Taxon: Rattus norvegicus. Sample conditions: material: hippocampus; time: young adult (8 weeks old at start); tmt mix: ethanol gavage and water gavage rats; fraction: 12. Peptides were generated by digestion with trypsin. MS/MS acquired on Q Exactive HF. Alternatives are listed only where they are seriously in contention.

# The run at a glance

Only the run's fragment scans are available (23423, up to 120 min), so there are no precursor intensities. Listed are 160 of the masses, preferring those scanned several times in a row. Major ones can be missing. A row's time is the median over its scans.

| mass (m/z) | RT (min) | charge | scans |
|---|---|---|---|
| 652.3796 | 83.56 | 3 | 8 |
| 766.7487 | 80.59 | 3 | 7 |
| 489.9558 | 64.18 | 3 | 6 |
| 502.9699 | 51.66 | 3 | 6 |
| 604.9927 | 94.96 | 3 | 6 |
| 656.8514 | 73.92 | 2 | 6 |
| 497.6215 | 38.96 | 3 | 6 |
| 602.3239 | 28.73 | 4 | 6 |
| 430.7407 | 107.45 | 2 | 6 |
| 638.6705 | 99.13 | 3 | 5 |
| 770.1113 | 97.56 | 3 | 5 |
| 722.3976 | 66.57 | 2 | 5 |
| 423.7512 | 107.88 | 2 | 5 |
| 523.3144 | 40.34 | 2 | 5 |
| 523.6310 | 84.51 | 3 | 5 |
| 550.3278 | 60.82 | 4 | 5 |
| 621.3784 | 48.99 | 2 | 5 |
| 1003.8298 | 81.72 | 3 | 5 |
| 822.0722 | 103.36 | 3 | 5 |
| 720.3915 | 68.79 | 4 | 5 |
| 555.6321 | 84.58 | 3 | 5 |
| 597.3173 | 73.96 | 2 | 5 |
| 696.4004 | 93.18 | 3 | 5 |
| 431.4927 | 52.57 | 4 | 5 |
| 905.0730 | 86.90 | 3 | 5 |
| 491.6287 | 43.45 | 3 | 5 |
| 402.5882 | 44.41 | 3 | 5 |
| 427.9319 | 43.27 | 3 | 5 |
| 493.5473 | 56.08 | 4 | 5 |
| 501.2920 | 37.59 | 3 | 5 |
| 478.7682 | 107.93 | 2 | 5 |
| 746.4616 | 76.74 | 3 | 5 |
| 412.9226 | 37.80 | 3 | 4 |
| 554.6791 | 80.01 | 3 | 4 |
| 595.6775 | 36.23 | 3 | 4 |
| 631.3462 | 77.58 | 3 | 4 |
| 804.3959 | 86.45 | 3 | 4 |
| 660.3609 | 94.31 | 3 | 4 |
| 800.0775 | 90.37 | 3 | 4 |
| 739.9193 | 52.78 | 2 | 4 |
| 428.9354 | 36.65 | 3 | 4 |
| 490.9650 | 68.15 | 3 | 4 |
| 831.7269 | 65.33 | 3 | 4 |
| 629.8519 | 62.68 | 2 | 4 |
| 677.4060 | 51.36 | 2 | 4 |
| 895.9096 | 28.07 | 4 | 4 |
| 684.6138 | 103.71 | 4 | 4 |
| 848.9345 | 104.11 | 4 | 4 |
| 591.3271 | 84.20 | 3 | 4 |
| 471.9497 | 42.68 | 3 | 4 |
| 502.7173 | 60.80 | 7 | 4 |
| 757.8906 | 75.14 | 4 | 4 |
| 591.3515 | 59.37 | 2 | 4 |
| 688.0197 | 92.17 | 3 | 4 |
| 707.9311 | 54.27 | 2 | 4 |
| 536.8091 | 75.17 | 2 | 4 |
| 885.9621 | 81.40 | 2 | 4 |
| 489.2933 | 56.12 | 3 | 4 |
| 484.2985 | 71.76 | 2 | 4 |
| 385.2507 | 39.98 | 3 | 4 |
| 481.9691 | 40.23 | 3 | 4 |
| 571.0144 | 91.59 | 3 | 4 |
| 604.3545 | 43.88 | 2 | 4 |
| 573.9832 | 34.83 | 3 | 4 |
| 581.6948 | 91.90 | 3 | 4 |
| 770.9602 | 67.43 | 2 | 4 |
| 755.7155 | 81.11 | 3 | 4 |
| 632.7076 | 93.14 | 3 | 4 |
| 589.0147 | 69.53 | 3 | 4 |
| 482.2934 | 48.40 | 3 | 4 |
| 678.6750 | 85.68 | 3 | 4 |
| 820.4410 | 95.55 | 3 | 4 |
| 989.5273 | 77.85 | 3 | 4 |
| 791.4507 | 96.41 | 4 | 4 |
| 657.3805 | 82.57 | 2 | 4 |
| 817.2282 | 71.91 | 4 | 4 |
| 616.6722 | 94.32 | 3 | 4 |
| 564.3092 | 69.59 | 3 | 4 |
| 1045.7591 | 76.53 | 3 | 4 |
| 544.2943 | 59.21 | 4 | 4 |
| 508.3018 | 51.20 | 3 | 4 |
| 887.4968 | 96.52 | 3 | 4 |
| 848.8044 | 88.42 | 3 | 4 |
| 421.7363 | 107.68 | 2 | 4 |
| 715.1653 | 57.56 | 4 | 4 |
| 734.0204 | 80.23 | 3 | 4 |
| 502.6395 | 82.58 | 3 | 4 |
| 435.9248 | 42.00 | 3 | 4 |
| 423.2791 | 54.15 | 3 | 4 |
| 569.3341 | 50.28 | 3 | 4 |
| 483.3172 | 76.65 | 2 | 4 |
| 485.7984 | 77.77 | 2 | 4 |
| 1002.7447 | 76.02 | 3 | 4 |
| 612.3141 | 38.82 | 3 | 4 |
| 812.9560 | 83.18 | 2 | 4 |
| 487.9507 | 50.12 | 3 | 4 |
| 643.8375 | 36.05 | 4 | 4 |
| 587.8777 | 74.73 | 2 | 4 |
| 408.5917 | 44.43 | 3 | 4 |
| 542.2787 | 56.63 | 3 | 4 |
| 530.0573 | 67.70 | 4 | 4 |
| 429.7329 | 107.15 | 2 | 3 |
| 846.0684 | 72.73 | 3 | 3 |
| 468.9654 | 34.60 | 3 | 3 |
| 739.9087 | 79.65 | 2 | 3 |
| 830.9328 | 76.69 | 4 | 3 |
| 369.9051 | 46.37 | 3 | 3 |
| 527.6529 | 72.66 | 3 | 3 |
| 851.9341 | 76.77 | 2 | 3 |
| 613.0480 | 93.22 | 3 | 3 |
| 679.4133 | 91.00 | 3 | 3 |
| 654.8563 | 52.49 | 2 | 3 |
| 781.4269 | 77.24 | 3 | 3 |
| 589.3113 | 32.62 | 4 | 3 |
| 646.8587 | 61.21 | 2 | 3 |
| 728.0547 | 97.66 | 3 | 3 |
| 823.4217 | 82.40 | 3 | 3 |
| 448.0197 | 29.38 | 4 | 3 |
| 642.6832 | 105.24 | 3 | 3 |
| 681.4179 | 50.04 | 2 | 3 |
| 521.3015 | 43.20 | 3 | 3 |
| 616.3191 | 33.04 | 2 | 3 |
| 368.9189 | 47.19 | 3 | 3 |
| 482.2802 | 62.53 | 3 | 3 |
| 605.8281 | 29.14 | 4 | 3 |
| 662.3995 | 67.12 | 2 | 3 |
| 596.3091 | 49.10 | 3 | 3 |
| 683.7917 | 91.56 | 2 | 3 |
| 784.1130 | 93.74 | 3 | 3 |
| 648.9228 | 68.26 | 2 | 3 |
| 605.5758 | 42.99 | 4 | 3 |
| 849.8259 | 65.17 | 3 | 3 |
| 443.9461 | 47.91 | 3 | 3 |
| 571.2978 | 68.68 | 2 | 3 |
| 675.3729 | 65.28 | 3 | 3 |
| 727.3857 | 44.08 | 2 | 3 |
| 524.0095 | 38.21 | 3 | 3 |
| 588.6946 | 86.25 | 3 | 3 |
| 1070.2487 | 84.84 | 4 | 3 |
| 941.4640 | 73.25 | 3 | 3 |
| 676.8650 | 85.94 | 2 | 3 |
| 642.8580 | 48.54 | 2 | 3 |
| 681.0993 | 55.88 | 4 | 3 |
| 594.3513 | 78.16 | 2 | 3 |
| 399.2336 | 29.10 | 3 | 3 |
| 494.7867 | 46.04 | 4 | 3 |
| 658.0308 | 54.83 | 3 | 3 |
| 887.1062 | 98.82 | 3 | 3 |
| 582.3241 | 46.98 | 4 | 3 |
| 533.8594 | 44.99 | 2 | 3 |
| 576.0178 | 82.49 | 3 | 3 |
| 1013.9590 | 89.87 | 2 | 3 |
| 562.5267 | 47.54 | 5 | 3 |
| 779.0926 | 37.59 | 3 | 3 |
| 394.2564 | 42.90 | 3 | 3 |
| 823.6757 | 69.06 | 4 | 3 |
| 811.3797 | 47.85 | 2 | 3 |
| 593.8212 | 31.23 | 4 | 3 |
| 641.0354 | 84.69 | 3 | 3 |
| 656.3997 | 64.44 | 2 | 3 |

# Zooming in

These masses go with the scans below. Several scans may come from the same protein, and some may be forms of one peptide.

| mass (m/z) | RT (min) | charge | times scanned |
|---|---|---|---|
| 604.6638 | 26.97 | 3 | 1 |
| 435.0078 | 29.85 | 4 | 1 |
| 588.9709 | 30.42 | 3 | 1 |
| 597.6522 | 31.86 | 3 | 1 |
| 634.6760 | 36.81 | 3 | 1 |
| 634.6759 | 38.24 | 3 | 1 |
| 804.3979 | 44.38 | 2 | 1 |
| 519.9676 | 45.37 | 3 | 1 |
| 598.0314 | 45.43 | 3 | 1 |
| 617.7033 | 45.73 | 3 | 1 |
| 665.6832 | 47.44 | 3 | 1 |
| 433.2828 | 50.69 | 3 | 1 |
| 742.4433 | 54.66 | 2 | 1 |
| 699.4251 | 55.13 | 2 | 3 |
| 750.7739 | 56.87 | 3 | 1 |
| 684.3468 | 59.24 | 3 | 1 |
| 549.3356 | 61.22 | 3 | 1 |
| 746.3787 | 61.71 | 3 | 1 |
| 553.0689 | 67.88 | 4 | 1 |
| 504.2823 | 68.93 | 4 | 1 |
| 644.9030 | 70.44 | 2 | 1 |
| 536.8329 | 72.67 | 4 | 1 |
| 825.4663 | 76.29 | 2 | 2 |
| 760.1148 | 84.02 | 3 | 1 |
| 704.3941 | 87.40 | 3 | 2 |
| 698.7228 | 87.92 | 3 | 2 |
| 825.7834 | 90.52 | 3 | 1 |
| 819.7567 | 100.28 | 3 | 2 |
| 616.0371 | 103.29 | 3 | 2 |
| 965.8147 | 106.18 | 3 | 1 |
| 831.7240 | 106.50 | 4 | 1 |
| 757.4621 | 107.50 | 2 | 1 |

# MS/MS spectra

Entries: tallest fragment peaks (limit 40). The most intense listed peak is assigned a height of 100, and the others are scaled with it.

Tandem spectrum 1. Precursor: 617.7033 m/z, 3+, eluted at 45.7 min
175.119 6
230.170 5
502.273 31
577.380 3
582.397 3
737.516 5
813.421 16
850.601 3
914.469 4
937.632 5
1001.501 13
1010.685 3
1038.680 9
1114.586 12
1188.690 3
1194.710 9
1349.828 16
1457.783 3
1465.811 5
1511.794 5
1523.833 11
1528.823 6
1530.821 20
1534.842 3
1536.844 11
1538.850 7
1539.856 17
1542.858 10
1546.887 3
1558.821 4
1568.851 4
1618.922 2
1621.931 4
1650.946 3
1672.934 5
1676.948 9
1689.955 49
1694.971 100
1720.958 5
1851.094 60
Fragment annotation: y1 (175.119) | y4 (502.273) | y7 (813.421) | y8 (914.469) | y9 (1001.501) | y10 (1114.586) | b1 (737.516) | b2 (850.601) | b3 (937.632) | b4 (1038.680) | b7 (1349.828) | a4 (1010.685) | precursor (1851.094)
Top candidate: [TMTpro]-K[TMTpro]ISTPVDVNNR
Certainty: 99%
Runners-up: none found

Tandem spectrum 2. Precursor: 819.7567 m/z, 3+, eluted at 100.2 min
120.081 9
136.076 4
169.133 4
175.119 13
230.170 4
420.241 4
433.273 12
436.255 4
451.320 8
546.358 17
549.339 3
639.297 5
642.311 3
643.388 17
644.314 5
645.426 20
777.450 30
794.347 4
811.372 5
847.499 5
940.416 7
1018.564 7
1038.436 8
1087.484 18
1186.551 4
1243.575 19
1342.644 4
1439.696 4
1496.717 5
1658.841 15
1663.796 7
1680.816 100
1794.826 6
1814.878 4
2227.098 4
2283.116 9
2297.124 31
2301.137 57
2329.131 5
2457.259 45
Fragment annotation: y1 (175.119) | y6 (643.388) | y16 (1658.841) | b1 (436.255) | b2 (549.339) | b14 (1814.878) | precursor (2457.259)
Top candidate: [TMTpro]-MLLDPMGGIVMTNDGNAILR, carrying a sodium ion in place of a proton (+21.982 Da) at an undetermined site
Certainty: 40%
Runners-up: none found

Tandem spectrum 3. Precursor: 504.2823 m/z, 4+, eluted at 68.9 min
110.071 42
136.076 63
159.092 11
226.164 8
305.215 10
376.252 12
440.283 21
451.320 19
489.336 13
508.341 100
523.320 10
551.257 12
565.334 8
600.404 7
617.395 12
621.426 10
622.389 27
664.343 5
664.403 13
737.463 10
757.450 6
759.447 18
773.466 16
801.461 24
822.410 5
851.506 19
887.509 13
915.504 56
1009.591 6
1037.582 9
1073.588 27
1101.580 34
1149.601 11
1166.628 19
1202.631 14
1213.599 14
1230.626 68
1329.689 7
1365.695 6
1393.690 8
Fragment annotation: y1 (451.320) | y1++ (226.164) | y2 (508.341) | y3 (621.426) | b2 (565.334) | b3 (664.403) | b4 (801.461) | b5 (915.504) | b6 (1101.580) | b7 (1230.626) | b8 (1393.690) | b3-CH4SO (600.404) | b4-CH4SO (737.463) | b5-CH4SO (851.506) | b6-CH4SO (1037.582) | b7-CH4SO (1166.628) | b7-NH3 (1213.599) | b8-CH4SO (1329.689) | a4 (773.466) | a5 (887.509) | a6 (1073.588) | a7 (1202.631) | a8 (1365.695) | imm. H (110.071) | imm. Y (136.076) | imm. W (159.092) | whole tag (305.215)
Top candidate: [TMTpro]-LM[Oxidation]VHNWEYLGK[TMTpro]
Certainty: 99%
Runners-up: none found

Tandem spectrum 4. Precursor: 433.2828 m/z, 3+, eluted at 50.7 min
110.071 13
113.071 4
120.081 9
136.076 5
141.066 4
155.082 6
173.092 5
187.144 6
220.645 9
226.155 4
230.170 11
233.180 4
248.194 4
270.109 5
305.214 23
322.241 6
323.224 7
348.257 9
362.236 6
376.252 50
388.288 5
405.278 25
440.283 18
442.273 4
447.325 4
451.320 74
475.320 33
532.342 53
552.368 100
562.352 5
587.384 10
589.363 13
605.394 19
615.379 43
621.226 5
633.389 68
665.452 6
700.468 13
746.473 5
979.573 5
Fragment annotation: y1 (451.320) | y2 (552.368) | y3 (665.452) | b1 (376.252) | b2 (475.320) | b3 (532.342) | b4 (633.389) | b5 (746.473) | b4-H2O (615.379) | a1 (348.257) | a2 (447.325) | a4 (605.394) | whole tag (305.214)
Top candidate: [TMTpro]-AVGTITK[TMTpro]
Certainty: 99%
Runners-up: none found

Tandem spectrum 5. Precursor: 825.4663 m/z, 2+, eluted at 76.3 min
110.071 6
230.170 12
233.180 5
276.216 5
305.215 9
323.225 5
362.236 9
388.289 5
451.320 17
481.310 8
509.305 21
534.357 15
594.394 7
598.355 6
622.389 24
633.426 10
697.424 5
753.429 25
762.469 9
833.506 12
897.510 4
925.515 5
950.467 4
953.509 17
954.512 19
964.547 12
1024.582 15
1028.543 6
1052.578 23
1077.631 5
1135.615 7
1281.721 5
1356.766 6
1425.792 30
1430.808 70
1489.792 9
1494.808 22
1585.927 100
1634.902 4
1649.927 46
Fragment annotation: y1 (451.320) | y2 (598.355) | y3 (697.424) | y5 (897.510) | y6 (1028.543) | b1 (362.236) | b2 (509.305) | b3 (622.389) | b4 (753.429) | b6 (953.509) | b7 (1052.578) | y2-CH4SO (534.357) | y3-CH4SO (633.426) | y4-CH4SO (762.469) | y5-CH4SO (833.506) | y6-CH4SO (964.547) | y7-CH4SO (1077.631) | b8-CH4SO (1135.615) | a2 (481.310) | a3 (594.394) | a6 (925.515) | a7 (1024.582) | precursor (1649.927) | whole tag (305.215) | b6 iso1 (954.512)
Top candidate: [TMTpro]-GFIMAEVM[Oxidation]K[TMTpro]
Certainty: 99%
Runners-up: none found

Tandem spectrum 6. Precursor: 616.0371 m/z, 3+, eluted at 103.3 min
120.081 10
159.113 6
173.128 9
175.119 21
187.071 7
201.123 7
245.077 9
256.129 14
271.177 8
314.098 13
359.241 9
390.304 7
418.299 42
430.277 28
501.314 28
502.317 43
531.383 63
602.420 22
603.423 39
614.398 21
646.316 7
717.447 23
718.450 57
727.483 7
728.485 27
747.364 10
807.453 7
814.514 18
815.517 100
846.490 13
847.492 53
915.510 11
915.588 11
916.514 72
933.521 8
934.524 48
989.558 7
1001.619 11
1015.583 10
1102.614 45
Fragment annotation: y1 (175.119) | y3 (359.241) | y4 (430.277) | y5 (501.314) | y6 (614.398) | y7 (727.483) | y8 (814.514) | b1 (418.299) | b2 (531.383) | b3 (602.420) | b4 (717.447) | b5 (846.490) | b6 (933.521) | y2-NH3 (271.177) | b6-H2O (915.510) | a1 (390.304)
Top candidate: [TMTpro]-LIADESVSLLAAALR
Certainty: 99%
Runners-up: none found

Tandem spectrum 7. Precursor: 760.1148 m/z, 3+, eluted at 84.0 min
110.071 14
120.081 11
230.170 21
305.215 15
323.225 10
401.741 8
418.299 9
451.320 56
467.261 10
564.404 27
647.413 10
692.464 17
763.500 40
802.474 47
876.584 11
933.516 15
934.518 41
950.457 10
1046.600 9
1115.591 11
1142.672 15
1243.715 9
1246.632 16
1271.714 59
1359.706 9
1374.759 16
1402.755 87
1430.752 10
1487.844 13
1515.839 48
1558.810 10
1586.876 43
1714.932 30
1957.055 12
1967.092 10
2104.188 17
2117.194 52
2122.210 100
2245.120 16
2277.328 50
Fragment annotation: y1 (451.320) | y2 (564.404) | y3 (692.464) | y4 (763.500) | y5 (876.584) | b4 (1142.672) | b5 (1271.714) | b6 (1402.755) | b7 (1515.839) | b8 (1586.876) | b9 (1714.932) | a5 (1243.715) | a6 (1374.759) | a7 (1487.844) | imm. F (120.081) | whole tag (305.215)
Top candidate: [TMTpro]-EK[TMTpro]FEEMIAQIK[TMTpro]
Certainty: 99%
Runners-up: none found

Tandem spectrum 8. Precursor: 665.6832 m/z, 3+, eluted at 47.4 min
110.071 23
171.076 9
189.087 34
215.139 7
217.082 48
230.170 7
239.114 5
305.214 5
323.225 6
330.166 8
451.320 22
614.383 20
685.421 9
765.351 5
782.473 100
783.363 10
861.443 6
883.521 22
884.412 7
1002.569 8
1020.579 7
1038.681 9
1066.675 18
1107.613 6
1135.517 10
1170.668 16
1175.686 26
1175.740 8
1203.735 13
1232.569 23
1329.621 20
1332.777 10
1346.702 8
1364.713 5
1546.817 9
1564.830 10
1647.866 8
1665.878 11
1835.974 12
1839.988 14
Fragment annotation: y1 (451.320) | y2 (614.383) | y3 (685.421) | y4 (782.473) | y5 (883.521) | y6 (1020.579) | y7 (1107.613) | y9 (1364.713) | y11 (1564.830) | y12 (1665.878) | b2 (217.082) | b3 (330.166) | y6-H2O (1002.569) | y9-H2O (1346.702) | y11-H2O (1546.817) | y12-H2O (1647.866) | a2 (189.087) | internal LT (215.139) | internal HT (239.114) | imm. H (110.071) | whole tag (305.214)
Top candidate: SELTSIEQSHTPAYK[TMTpro]
Certainty: 99%
Runners-up: none found

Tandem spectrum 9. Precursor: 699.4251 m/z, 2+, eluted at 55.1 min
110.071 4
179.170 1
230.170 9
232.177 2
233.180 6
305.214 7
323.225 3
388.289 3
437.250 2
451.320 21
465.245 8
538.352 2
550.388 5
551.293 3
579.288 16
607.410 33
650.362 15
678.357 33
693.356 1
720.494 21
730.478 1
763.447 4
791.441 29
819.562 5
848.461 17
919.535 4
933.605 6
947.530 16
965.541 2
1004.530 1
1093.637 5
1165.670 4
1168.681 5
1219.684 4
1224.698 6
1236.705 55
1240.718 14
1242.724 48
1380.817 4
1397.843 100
Fragment annotation: y1 (451.320) | y2 (550.388) | y3 (607.410) | y4 (720.494) | y5 (819.562) | y6 (933.605) | b1 (465.245) | b2 (579.288) | b3 (678.357) | b4 (791.441) | b5 (848.461) | b6 (947.530) | a1 (437.250) | a2 (551.293) | a3 (650.362) | a4 (763.447) | a6 (919.535) | precursor (1397.843) | whole tag (305.214)
Top candidate: [TMTpro]-C[Carbamidomethyl]NVIGVK[TMTpro]
Certainty: 99%
Runners-up: none found

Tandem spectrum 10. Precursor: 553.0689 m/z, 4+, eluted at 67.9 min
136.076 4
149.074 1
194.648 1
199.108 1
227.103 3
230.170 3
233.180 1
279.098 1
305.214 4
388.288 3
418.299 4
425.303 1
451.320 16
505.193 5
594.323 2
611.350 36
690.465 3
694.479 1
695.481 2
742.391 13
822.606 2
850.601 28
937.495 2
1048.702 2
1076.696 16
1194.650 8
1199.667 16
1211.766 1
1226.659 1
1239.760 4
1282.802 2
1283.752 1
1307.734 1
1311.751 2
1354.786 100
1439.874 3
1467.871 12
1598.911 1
Fragment annotation: y1 (451.320) | y2 (611.350) | y3 (742.391) | b1 (418.299) | b2 (850.601) | b4 (1076.696) | b5 (1239.760) | b6 (1354.786) | b7 (1467.871) | b8 (1598.911) | y2-NH3 (594.323) | a2 (822.606) | a4 (1048.702) | a5 (1211.766) | a7 (1439.874) | internal PE-CO (199.108) | internal PE (227.103) | internal YD (279.098) | internal PEYD (505.193) | imm. Y (136.076) | whole tag (305.214)
Top candidate: [TMTpro]-LK[TMTpro]PEYDIMC[Carbamidomethyl]K[TMTpro]
Certainty: 99%
Runners-up: none found

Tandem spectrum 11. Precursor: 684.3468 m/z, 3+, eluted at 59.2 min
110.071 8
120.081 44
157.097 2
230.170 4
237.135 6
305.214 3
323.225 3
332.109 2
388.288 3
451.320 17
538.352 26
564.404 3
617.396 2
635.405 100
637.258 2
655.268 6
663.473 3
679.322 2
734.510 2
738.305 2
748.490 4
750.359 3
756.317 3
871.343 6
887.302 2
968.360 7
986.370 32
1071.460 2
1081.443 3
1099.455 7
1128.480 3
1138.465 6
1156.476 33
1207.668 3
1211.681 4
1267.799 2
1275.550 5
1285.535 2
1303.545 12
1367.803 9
Fragment annotation: y1 (451.320) | y2 (538.352) | y3 (635.405) | y4 (748.490) | b2 (237.135) | b6 (655.268) | b7 (756.317) | b8 (871.343) | b9 (986.370) | b10 (1099.455) | b11 (1156.476) | b12 (1303.545) | y3-H2O (617.396) | b6-H2O (637.258) | b7-H2O (738.305) | b9-H2O (968.360) | b10-H2O (1081.443) | b11-H2O (1138.465) | b12-H2O (1285.535) | a10 (1071.460) | a11 (1128.480) | a12 (1275.550) | internal DSE (332.109) | imm. H (110.071) | imm. F (120.081) | whole tag (305.214)
Top candidate: VHSDSETDDIGFIPSK[TMTpro]
Certainty: 99%
Runners-up: none found

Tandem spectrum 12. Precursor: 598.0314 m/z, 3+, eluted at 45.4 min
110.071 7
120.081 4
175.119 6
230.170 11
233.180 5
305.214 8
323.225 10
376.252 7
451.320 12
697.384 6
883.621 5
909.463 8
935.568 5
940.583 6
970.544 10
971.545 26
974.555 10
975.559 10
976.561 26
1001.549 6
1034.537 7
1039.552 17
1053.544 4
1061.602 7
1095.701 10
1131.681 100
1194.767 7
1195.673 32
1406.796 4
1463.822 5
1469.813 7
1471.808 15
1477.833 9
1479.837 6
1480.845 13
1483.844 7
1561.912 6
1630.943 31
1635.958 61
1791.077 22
Fragment annotation: y1 (451.320) | y2 (883.621) | y4 (1095.701) | b1 (376.252) | b4 (697.384) | b6 (909.463) | imm. F (120.081) | whole tag (305.214)
Top candidate: [TMTpro]-ASSFPDK[TMTpro]K[TMTpro]
Certainty: 90%
Runners-up: none found

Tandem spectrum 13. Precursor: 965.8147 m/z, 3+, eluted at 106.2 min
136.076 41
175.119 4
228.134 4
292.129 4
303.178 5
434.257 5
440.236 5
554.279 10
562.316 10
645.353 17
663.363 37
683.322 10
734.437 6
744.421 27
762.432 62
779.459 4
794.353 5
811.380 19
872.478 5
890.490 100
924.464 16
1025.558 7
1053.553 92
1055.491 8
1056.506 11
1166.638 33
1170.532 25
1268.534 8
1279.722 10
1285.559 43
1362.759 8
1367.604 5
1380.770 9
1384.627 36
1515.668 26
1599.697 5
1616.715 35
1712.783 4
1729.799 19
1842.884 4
Fragment annotation: y1 (175.119) | y2 (303.178) | y3 (440.236) | y4 (554.279) | y5 (683.322) | y6 (811.380) | y7 (924.464) | y9 (1170.532) | y10 (1285.559) | y11 (1384.627) | y12 (1515.668) | y13 (1616.715) | y14 (1729.799) | y15 (1842.884) | b1 (434.257) | b2 (562.316) | b3 (663.363) | b4 (762.432) | b5 (890.490) | b6 (1053.553) | b7 (1166.638) | b8 (1279.722) | b9 (1380.770) | y6-NH3 (794.353) | y10-NH3 (1268.534) | y11-NH3 (1367.604) | y13-NH3 (1599.697) | y14-NH3 (1712.783) | b3-H2O (645.353) | b4-H2O (744.421) | b5-H2O (872.478) | b9-H2O (1362.759) | a4 (734.437) | a6 (1025.558) | internal VQ (228.134) | internal QY (292.129) | imm. Y (136.076)
Top candidate: [TMTpro]-EQTVQYILTMVDDMLQENHQR
Certainty: 99%
Runners-up: none found

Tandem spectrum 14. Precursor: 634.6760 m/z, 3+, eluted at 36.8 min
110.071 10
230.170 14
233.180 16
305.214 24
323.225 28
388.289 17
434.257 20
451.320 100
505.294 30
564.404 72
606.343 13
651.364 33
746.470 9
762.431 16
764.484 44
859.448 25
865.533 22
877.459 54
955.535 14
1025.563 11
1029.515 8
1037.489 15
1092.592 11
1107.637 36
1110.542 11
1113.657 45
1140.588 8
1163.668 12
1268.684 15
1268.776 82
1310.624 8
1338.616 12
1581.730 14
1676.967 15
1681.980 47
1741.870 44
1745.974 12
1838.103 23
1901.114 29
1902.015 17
Fragment annotation: y1 (451.320) | y2 (564.404) | y4 (764.484) | y5 (865.533) | y6 (1025.563) | y7 (1140.588) | b4 (762.431) | b5 (877.459) | b6 (1037.489) | b9 (1338.616) | y4-H2O (746.470) | b5-H2O (859.448) | a9 (1310.624) | precursor (1902.015) | whole tag (305.214)
Top candidate: EAEK[TMTpro]DC[Carbamidomethyl]TEALK[TMTpro]
Certainty: 99%
Runners-up: none found

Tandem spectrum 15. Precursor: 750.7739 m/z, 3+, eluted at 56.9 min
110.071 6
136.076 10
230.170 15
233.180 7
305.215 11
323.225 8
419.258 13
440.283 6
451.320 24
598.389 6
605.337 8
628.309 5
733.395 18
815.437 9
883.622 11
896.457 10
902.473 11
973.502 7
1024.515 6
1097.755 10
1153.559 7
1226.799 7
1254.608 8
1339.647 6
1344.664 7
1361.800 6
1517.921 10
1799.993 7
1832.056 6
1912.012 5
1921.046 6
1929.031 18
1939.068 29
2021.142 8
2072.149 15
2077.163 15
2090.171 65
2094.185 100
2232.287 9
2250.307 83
Fragment annotation: y1 (451.320) | y2 (883.622) | y4 (1097.755) | y5 (1226.799) | y7 (1517.921) | y9 (1832.056) | b1 (419.258) | b2 (605.337) | b3 (733.395) | b4 (896.457) | b5 (1024.515) | b6 (1153.559) | b7 (1254.608) | b9 (1799.993) | precursor (2250.307) | imm. Y (136.076) | whole tag (305.215)
Top candidate: [TMTpro]-NWQYQETIK[TMTpro]K[TMTpro]
Certainty: 99%
Runners-up: none found

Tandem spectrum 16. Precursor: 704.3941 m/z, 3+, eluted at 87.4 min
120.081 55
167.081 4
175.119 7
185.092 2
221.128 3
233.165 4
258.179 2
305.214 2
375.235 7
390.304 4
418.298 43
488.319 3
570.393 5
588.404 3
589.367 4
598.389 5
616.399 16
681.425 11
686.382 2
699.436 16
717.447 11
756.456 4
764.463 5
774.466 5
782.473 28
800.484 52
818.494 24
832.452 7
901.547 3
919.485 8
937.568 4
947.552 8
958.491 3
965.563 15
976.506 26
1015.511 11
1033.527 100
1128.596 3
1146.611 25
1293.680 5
Fragment annotation: y1 (175.119) | y3 (375.235) | y4 (488.319) | y5 (589.367) | y7 (832.452) | y8 (919.485) | y9 (976.506) | y10 (1033.527) | y11 (1146.611) | y12 (1293.680) | b1 (418.298) | b3 (616.399) | b4 (717.447) | b5 (818.494) | b6 (965.563) | y6-NH3 (686.382) | y9-H2O (958.491) | y10-H2O (1015.511) | y11-H2O (1128.596) | b3-H2O (598.389) | b4-H2O (699.436) | b5-H2O (800.484) | b6-H2O (947.552) | a1 (390.304) | a3 (588.404) | a6 (937.568) | imm. F (120.081) | whole tag (305.214)
Top candidate: [TMTpro]-LPTTTFIGGSENTLSLR
Certainty: 99%
Runners-up: none found

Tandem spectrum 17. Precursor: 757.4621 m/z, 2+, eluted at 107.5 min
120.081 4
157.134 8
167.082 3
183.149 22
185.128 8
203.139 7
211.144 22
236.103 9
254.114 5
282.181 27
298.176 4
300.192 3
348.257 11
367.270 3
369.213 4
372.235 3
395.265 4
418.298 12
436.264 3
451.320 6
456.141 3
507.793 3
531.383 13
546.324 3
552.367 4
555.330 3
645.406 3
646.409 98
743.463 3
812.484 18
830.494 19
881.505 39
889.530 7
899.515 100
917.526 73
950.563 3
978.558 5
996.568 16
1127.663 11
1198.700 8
Fragment annotation: y2 (203.139) | b1 (418.298) | b2 (531.383) | b3 (646.409) | b4 (743.463) | b5 (830.494) | b6 (917.526) | b8 (1127.663) | b9 (1198.700) | y2-H2O (185.128) | b5-H2O (812.484) | b6-H2O (899.515) | b7-H2O (996.568) | a6 (889.530) | internal PL-CO (183.149) | internal PL (211.144) | internal PLA (282.181) | internal SPL (298.176) | internal SPLA (369.213) | internal PLAL (395.265)
Top candidate: [TMTpro]-LLDPSSPLALAL
Certainty: 99%
Runners-up: none found

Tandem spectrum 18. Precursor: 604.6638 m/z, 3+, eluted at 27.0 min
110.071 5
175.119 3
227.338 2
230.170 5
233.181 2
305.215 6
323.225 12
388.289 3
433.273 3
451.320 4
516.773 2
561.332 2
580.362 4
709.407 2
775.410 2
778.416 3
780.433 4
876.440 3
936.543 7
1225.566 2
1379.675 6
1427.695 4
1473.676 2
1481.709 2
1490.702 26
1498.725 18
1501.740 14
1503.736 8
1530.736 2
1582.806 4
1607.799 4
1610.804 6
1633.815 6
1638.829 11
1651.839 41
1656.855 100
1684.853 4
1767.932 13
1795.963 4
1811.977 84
Fragment annotation: y1 (451.320) | y2 (580.362) | y3 (709.407) | y5 (936.543) | b1 (433.273) | b2 (561.332) | b5 (876.440) | b6++ (516.773) | precursor (1811.977) | whole tag (305.215)
Top candidate: [TMTpro]-QQEADRAEEK[TMTpro]
Certainty: 90%
Runners-up: none found

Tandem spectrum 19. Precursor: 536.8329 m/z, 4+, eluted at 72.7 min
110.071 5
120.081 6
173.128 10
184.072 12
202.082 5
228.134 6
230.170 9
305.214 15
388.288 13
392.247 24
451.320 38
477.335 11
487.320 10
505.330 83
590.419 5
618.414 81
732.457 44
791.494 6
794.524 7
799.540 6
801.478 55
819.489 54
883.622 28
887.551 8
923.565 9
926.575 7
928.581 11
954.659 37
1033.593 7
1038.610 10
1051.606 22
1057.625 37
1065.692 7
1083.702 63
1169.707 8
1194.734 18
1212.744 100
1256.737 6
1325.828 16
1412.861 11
Fragment annotation: y1 (451.320) | y2 (883.622) | y3 (954.659) | y4 (1083.702) | y5 (1212.744) | y6 (1325.828) | y7 (1412.861) | b1 (392.247) | b2 (505.330) | b3 (618.414) | b4 (732.457) | b5 (819.489) | y4-H2O (1065.692) | y5-H2O (1194.734) | b2-H2O (487.320) | b5-H2O (801.478) | a2 (477.335) | a3 (590.419) | a5 (791.494) | internal NS-H2O (184.072) | internal NS (202.082) | internal LN (228.134) | whole tag (305.214)
Top candidate: [TMTpro]-SLLNSLEEAK[TMTpro]K[TMTpro]
Certainty: 99%
Runners-up: none found

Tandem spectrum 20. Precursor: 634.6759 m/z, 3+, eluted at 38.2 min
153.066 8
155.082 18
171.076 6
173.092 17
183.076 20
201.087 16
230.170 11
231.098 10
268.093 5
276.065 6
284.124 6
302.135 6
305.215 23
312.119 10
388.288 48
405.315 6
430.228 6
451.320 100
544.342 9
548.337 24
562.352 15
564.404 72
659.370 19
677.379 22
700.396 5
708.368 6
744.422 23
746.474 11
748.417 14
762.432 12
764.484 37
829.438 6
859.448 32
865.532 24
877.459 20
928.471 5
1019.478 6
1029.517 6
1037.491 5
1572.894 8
The same precursor as scan 14. Shared peaks include scan 14's b4, b5, b6, y1, y2, y4 and y5.
Fragment annotation: y1 (451.320) | y2 (564.404) | y4 (764.484) | y5 (865.532) | y8 (1572.894) | b2 (201.087) | b4 (762.432) | b5 (877.459) | b6 (1037.491) | y4-H2O (746.474) | b2-H2O (183.076) | b3-H2O (312.119) | b4-H2O (744.422) | b5-H2O (859.448) | b5-H2O++ (430.228) | b6-H2O (1019.478) | a2 (173.092) | a3 (302.135) | internal TE (231.098) | internal DC[Carbamidomethyl] (276.065) | internal EK[TMTpro]-H2O (544.342) | internal K[TMTpro]D (548.337) | internal EK[TMTpro] (562.352) | internal EK[TMTpro]D-H2O (659.370) | internal EK[TMTpro]D (677.379) | internal K[TMTpro]DC[Carbamidomethyl] (708.368) | internal AEK[TMTpro]D (748.417) | whole tag (305.215)
Top candidate: EAEK[TMTpro]DC[Carbamidomethyl]TEALK[TMTpro]
Certainty: 99%
Runners-up: none found

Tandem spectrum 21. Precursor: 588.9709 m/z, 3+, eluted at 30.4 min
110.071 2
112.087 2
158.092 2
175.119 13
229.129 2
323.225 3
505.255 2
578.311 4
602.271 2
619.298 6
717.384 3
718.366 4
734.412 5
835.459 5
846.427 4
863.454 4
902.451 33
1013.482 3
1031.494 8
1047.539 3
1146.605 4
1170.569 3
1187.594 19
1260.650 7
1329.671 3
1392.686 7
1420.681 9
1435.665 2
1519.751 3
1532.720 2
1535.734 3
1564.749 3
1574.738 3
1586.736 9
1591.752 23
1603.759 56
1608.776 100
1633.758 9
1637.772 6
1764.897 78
Fragment annotation: y1 (175.119) | y4 (505.255) | y5 (619.298) | y6 (718.366) | y8 (902.451) | y9 (1031.494) | y10 (1187.594) | b3 (578.311) | b4 (734.412) | b5 (863.454) | b7 (1047.539) | b8 (1146.605) | b9 (1260.650) | b10 (1420.681) | b11 (1519.751) | y1-NH3 (158.092) | y2-NH3 (229.129) | y5-NH3 (602.271) | y9-H2O (1013.482) | y10-NH3 (1170.569) | b4-NH3 (717.384) | b5-NH3 (846.427) | a5 (835.459) | a10 (1392.686) | precursor (1764.897) | imm. R-NH3 (112.087)
Top candidate: [TMTpro]-GTDREPSVNC[Carbamidomethyl]VAR
Certainty: 99%
Runners-up: none found

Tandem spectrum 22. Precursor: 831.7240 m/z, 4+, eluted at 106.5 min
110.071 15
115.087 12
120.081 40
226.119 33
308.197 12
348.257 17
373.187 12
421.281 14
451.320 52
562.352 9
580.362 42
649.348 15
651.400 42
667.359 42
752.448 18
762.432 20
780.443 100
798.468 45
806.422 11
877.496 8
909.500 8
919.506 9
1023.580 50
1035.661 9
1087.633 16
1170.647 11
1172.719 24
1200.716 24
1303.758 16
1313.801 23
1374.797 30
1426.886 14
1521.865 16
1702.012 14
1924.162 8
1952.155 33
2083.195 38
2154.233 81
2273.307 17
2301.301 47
Fragment annotation: y1 (451.320) | y2 (580.362) | y3 (651.400) | y4 (798.468) | y6 (1023.580) | y7 (1170.647) | b4 (667.359) | b5 (780.443) | b6 (877.496) | b8 (1087.633) | b9 (1200.716) | b10 (1313.801) | b11 (1426.886) | b13 (1702.012) | b15 (1952.155) | b16 (2083.195) | b17 (2154.233) | b18 (2301.301) | y2-H2O (562.352) | y5-NH3 (909.500) | b4-H2O (649.348) | b5-H2O (762.432) | a5 (752.448) | a9 (1172.719) | a15 (1924.162) | a18 (2273.307) | internal PQ (226.119) | internal IPP (308.197) | internal FPQ (373.187) | internal IPPI (421.281) | imm. H (110.071) | imm. F (120.081)
Top candidate: [TMTpro]-TSSSIPPIILLQFLHMAFPQFAEK[TMTpro]
Certainty: 99%
Runners-up: none found

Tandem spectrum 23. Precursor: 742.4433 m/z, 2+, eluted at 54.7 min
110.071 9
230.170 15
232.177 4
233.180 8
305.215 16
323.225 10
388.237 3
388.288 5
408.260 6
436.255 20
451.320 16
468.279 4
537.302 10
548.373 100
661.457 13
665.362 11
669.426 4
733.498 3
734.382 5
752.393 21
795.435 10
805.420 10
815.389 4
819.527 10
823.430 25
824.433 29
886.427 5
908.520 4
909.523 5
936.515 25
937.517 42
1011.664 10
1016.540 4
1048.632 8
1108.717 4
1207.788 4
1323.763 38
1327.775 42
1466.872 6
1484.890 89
Fragment annotation: y1 (451.320) | y2 (548.373) | y3 (661.457) | y5 (819.527) | y7 (1048.632) | b1 (436.255) | b2 (537.302) | b3 (665.362) | b4 (752.393) | b5 (823.430) | b6 (936.515) | b4-H2O (734.382) | b5-H2O (805.420) | b7-NH3 (1016.540) | a1 (408.260) | a5 (795.435) | a6 (908.520) | whole tag (305.215)
Top candidate: [TMTpro]-MTQSALPK[TMTpro]
Certainty: 99%
Runners-up: none found

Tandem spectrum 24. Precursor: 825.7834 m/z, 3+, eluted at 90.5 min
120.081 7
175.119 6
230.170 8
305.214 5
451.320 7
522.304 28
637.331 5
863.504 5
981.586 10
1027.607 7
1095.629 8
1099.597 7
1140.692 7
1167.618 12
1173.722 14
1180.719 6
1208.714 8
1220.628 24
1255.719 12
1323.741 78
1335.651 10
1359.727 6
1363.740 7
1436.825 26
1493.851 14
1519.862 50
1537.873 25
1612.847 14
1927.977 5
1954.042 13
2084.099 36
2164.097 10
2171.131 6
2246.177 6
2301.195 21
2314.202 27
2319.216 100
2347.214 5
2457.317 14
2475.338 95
Fragment annotation: no ion series assigned
Top candidate: unknown

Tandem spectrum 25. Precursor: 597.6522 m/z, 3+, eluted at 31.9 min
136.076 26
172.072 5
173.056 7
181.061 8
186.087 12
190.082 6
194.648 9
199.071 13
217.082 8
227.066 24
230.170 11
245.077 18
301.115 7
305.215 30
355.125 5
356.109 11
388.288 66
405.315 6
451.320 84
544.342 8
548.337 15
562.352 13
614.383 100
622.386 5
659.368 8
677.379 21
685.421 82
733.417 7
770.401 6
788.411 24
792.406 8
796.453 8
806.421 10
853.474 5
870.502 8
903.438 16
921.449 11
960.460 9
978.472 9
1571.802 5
Fragment annotation: y1 (451.320) | y2 (614.383) | y3 (685.421) | y5 (870.502) | b2 (245.077) | b4 (806.421) | b5 (921.449) | b6 (978.472) | y4-NH3 (796.453) | y5-NH3 (853.474) | b2-H2O (227.066) | b3-H2O (356.109) | b4-H2O (788.411) | b5-H2O (903.438) | b6-H2O (960.460) | a2 (217.082) | internal DG (173.056) | internal GQ (186.087) | internal DGQ (301.115) | internal EK[TMTpro]-H2O (544.342) | internal K[TMTpro]D (548.337) | internal EK[TMTpro] (562.352) | internal DEK[TMTpro]-H2O (659.368) | internal DEK[TMTpro] (677.379) | internal K[TMTpro]DGQ (733.417) | internal DEK[TMTpro]D (792.406) | imm. Y (136.076) | whole tag (305.215)
Top candidate: EDEK[TMTpro]DGQAYK[TMTpro]
Certainty: 99%
Runners-up: none found

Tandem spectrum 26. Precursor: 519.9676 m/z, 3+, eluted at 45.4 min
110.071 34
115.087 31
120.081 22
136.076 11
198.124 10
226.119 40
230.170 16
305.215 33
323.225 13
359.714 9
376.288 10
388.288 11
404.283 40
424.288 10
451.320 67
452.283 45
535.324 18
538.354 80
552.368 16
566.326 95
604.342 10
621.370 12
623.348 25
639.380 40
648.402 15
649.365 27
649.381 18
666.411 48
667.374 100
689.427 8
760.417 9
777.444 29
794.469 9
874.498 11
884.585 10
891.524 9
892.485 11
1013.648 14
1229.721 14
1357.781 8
Fragment annotation: y1 (451.320) | y2 (538.354) | y3 (666.411) | y4 (794.469) | y5 (891.524) | b1 (452.283) | b2 (566.326) | b3 (667.374) | b5 (892.485) | y3-H2O (648.402) | y3-NH3 (649.381) | y4-NH3 (777.444) | y5-NH3 (874.498) | b3-H2O (649.365) | a1 (424.288) | a3 (639.380) | internal PQ-CO (198.124) | internal PQ (226.119) | imm. F (120.081) | whole tag (305.215)
Top candidate: [TMTpro]-FNTPQQSK[TMTpro]
Certainty: 99%
Runners-up: none found

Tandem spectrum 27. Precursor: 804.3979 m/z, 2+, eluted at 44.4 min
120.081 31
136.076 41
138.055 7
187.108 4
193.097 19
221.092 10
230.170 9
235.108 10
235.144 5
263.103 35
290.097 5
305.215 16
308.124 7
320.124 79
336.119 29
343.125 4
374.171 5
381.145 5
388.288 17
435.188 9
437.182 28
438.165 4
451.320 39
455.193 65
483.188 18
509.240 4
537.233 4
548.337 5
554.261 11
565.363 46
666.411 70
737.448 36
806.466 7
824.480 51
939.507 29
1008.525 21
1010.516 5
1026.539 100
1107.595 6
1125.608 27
Fragment annotation: y1 (451.320) | y2 (565.363) | y3 (666.411) | y4 (737.448) | y5 (824.480) | y6 (939.507) | y7 (1026.539) | y8 (1125.608) | b2 (263.103) | b3 (320.124) | b4 (483.188) | y2-NH3 (548.337) | y5-H2O (806.466) | y7-H2O (1008.525) | y8-H2O (1107.595) | a2 (235.108) | a4 (455.193) | internal VS (187.108) | internal GY-CO (193.097) | internal GY (221.092) | internal SDS (290.097) | internal DGY (336.119) | internal DGYV (435.188) | imm. F (120.081) | imm. Y (136.076) | whole tag (305.215)
Top candidate: FDGYVSDSATNK[TMTpro]
Certainty: 99%
Runners-up: none found

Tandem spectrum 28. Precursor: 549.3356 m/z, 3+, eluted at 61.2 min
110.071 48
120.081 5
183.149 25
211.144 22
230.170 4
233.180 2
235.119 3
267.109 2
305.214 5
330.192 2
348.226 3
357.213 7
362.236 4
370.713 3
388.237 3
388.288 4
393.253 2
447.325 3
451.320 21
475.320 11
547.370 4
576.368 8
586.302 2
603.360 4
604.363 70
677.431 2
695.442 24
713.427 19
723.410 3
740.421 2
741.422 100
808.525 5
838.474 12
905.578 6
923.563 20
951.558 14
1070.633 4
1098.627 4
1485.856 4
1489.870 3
Fragment annotation: y1 (451.320) | y3 (695.442) | y3++ (348.226) | y4 (808.525) | y5 (905.578) | b1 (362.236) | b2 (475.320) | b3 (604.363) | b4 (741.422) | b5 (838.474) | b6 (951.558) | b7 (1098.627) | y3-H2O (677.431) | b4-H2O (723.410) | a2 (447.325) | a3 (576.368) | a4 (713.427) | a6 (923.563) | a7 (1070.633) | internal PL-CO (183.149) | internal PL (211.144) | internal HP (235.119) | internal EH (267.109) | imm. H (110.071) | imm. F (120.081) | whole tag (305.214)
Top candidate: [TMTpro]-GLEHPLFPK[TMTpro]
Certainty: 99%
Runners-up: none found

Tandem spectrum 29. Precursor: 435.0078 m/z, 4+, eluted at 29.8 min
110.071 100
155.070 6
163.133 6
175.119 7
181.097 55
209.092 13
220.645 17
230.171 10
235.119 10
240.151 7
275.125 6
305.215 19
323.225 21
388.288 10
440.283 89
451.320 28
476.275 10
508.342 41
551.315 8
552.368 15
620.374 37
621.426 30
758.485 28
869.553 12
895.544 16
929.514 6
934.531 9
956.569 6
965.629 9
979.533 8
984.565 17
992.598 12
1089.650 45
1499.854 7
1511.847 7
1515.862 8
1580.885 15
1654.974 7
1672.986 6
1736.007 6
Fragment annotation: y1 (451.320) | y2 (508.342) | y3 (621.426) | y4 (758.485) | y5 (895.544) | y6 (992.598) | y7 (1089.650) | b2 (551.315) | b6 (979.533) | a1 (440.283) | a3 (620.374) | internal T[Dehydrated]P (181.097) | internal PH (235.119) | internal HH (275.125) | imm. H (110.071) | whole tag (305.215)
Top candidate: [TMTpro]-YT[Dehydrated]PPPHHLGK[TMTpro]
Certainty: 85%
Runners-up: none found

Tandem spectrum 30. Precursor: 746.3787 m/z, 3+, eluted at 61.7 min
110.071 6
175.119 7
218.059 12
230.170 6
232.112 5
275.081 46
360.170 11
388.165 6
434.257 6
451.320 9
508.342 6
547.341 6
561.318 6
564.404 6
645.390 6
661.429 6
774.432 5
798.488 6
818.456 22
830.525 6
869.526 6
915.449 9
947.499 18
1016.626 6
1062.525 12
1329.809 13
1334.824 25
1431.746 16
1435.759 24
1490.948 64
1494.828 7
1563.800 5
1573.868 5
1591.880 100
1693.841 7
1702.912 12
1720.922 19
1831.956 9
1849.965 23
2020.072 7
Fragment annotation: y1 (175.119) | y4 (561.318) | y7 (818.456) | y8 (947.499) | y9 (1062.525) | y10 (1494.828) | y11 (1591.880) | y12 (1720.922) | y13 (1849.965) | y15 (2020.072) | b2 (218.059) | b3 (275.081) | b4 (388.165) | y11-H2O (1573.868) | y12-H2O (1702.912) | y13-H2O (1831.956) | a4 (360.170) | internal PK[TMTpro]D (645.390) | internal EPK[TMTpro]D (774.432)
Top candidate: C[Carbamidomethyl]GGLEEPK[TMTpro]DEGSLLLC[Carbamidomethyl]R
Certainty: 99%
Runners-up: none found

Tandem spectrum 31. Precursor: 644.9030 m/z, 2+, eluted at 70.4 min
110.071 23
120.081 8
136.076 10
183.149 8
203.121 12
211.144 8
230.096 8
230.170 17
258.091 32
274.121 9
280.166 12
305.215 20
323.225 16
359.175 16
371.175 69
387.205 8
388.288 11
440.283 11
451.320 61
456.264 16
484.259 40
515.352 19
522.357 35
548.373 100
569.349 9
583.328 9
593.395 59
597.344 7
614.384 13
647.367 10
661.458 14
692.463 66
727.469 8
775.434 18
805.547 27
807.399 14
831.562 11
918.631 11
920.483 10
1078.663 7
Fragment annotation: y1 (451.320) | y2 (522.357) | y3 (593.395) | y4 (692.463) | y5 (805.547) | y6 (918.631) | y7 (1078.663) | b2 (211.144) | b3 (371.175) | b4 (484.259) | b5 (597.344) | a2 (183.149) | a4 (456.264) | a5 (569.349) | internal PC[Carbamidomethyl]-CO (230.096) | internal PC[Carbamidomethyl] (258.091) | internal C[Carbamidomethyl]L (274.121) | internal C[Carbamidomethyl]LI (387.205) | internal PC[Carbamidomethyl]LIV (583.328) | whole tag (305.215)
Top candidate: IPC[Carbamidomethyl]LIVAAK[TMTpro]
Certainty: 99%
Runners-up: none found

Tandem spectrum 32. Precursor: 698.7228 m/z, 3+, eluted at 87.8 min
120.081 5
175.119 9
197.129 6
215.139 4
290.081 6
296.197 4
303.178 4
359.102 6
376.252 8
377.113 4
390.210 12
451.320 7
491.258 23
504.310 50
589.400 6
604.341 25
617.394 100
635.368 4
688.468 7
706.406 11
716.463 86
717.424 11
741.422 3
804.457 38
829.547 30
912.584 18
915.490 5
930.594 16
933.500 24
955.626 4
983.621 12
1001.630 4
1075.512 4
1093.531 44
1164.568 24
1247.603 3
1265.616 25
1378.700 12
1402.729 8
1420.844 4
Fragment annotation: y1 (175.119) | y2 (303.178) | y3 (390.210) | y4 (491.258) | y5 (604.341) | y6 (717.424) | y7 (804.457) | y8 (933.500) | y9 (1093.531) | y10 (1164.568) | y11 (1265.616) | y12 (1378.700) | b1 (376.252) | b2 (504.310) | b3 (617.394) | b4 (716.463) | b5 (829.547) | b6 (930.594) | b7 (1001.630) | y8-H2O (915.490) | y9-H2O (1075.512) | y11-H2O (1247.603) | b6-H2O (912.584) | b7-H2O (983.621) | a3 (589.400) | a4 (688.468) | internal LT-H2O (197.129) | internal LT (215.139) | internal C[Carbamidomethyl]E (290.081) | internal C[Carbamidomethyl]ES-H2O (359.102) | internal C[Carbamidomethyl]ES (377.113)
Top candidate: [TMTpro]-AQLVLTAC[Carbamidomethyl]ESLLTSQR
Certainty: 99%
Runners-up: none found

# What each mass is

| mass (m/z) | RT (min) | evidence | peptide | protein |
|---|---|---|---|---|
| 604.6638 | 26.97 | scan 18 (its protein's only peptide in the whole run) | [TMTpro]-QQEADRAEEK[TMTpro] | Smpd2 (rests on one peptide) |
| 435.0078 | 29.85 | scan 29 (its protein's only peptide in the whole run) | [TMTpro]-YT[Dehydrated]PPPHHLGK[TMTpro] | NADH dehydrogenase [ubiquinone] iron-sulfur protein 5 (A6IS32) (rests on one peptide) |
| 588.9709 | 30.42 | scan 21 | [TMTpro]-GTDREPSVNC[Carbamidomethyl]VAR | Btbd8 |
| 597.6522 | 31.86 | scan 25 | EDEK[TMTpro]DGQAYK[TMTpro] | Pals2 |
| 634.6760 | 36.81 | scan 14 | EAEK[TMTpro]DC[Carbamidomethyl]TEALK[TMTpro] | Tomm34 |
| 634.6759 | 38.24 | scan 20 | EAEK[TMTpro]DC[Carbamidomethyl]TEALK[TMTpro] | Tomm34 |
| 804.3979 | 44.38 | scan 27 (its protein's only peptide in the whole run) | FDGYVSDSATNK[TMTpro] | Slc27a1 (rests on one peptide) |
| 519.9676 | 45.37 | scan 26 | [TMTpro]-FNTPQQSK[TMTpro] | Ola1 |
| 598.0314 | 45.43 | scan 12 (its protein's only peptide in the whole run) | [TMTpro]-ASSFPDK[TMTpro]K[TMTpro] | Mllt1 (rests on one peptide) |
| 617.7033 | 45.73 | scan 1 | [TMTpro]-K[TMTpro]ISTPVDVNNR | Cct3 |
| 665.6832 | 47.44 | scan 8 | SELTSIEQSHTPAYK[TMTpro] | Btbd8 |
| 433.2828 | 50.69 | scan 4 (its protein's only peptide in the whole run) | [TMTpro]-AVGTITK[TMTpro] | Gtpbp1 (rests on one peptide) |
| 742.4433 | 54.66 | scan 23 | [TMTpro]-MTQSALPK[TMTpro] | Ola1 |
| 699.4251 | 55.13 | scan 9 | [TMTpro]-C[Carbamidomethyl]NVIGVK[TMTpro] | Rhot1 |
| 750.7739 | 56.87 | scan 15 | [TMTpro]-NWQYQETIK[TMTpro]K[TMTpro] | Psmd6 |
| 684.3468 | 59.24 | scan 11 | VHSDSETDDIGFIPSK[TMTpro] | Dlg4 |
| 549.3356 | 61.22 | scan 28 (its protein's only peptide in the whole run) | [TMTpro]-GLEHPLFPK[TMTpro] | Srgap2 (rests on one peptide) |
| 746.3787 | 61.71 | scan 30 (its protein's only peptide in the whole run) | C[Carbamidomethyl]GGLEEPK[TMTpro]DEGSLLLC[Carbamidomethyl]R | Ptpdc1 (rests on one peptide) |
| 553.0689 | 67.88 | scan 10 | [TMTpro]-LK[TMTpro]PEYDIMC[Carbamidomethyl]K[TMTpro] | Ola1 |
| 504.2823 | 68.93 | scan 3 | [TMTpro]-LM[Oxidation]VHNWEYLGK[TMTpro] | Atp6v1h |
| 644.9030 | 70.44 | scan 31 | IPC[Carbamidomethyl]LIVAAK[TMTpro] | Rhot1 |
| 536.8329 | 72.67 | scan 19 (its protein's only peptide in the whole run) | [TMTpro]-SLLNSLEEAK[TMTpro]K[TMTpro] | Clu (rests on one peptide) |
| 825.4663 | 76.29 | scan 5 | [TMTpro]-GFIMAEVM[Oxidation]K[TMTpro] | Ola1 |
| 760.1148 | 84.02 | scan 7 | [TMTpro]-EK[TMTpro]FEEMIAQIK[TMTpro] | Cct5 |
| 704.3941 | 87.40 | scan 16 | [TMTpro]-LPTTTFIGGSENTLSLR | Ogdhl |
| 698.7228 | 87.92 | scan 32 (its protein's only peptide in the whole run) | [TMTpro]-AQLVLTAC[Carbamidomethyl]ESLLTSQR | Inf2 (rests on one peptide) |
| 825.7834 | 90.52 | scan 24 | no label | - |
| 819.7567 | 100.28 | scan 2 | [TMTpro]-MLLDPMGGIVMTNDGNAILR and a sodium ion in place of a proton (+21.982 Da), position not fixed by the fragments (only a guess) | Cct3, if the peptide is right |
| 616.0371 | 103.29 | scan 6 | [TMTpro]-LIADESVSLLAAALR | Mthfd1l |
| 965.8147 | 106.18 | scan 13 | [TMTpro]-EQTVQYILTMVDDMLQENHQR | Atp6v1h |
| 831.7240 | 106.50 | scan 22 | [TMTpro]-TSSSIPPIILLQFLHMAFPQFAEK[TMTpro] | Usp14 |
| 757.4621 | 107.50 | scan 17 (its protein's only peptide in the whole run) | [TMTpro]-LLDPSSPLALAL | Shank2 (rests on one peptide) |

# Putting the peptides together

- Scans 3 and 13: 2 peptides of V-type proton ATPase subunit H (Atp6v1h, A0A0G2K9J2). These scans cover residues 87-107 and 459-469 of its 483 residues.
- Scans 5, 10, 23 and 26: 4 peptides of Obg-like ATPase 1 (Ola1, A0JPJ7). These scans cover residues 179-188, 287-294, 341-349 and 387-394 of its 396 residues.
- Scans 8 and 21: 2 peptides of BTB/POZ domain-containing protein 8 (Btbd8, D4A0X3). These scans cover residues 1023-1037 and 1089-1101 of its 1749 residues.
- Scans 9 and 31: 2 peptides of Mitochondrial Rho GTPase (Rhot1, A1L1L6). These scans cover residues 434-440 and 533-541 of its 631 residues.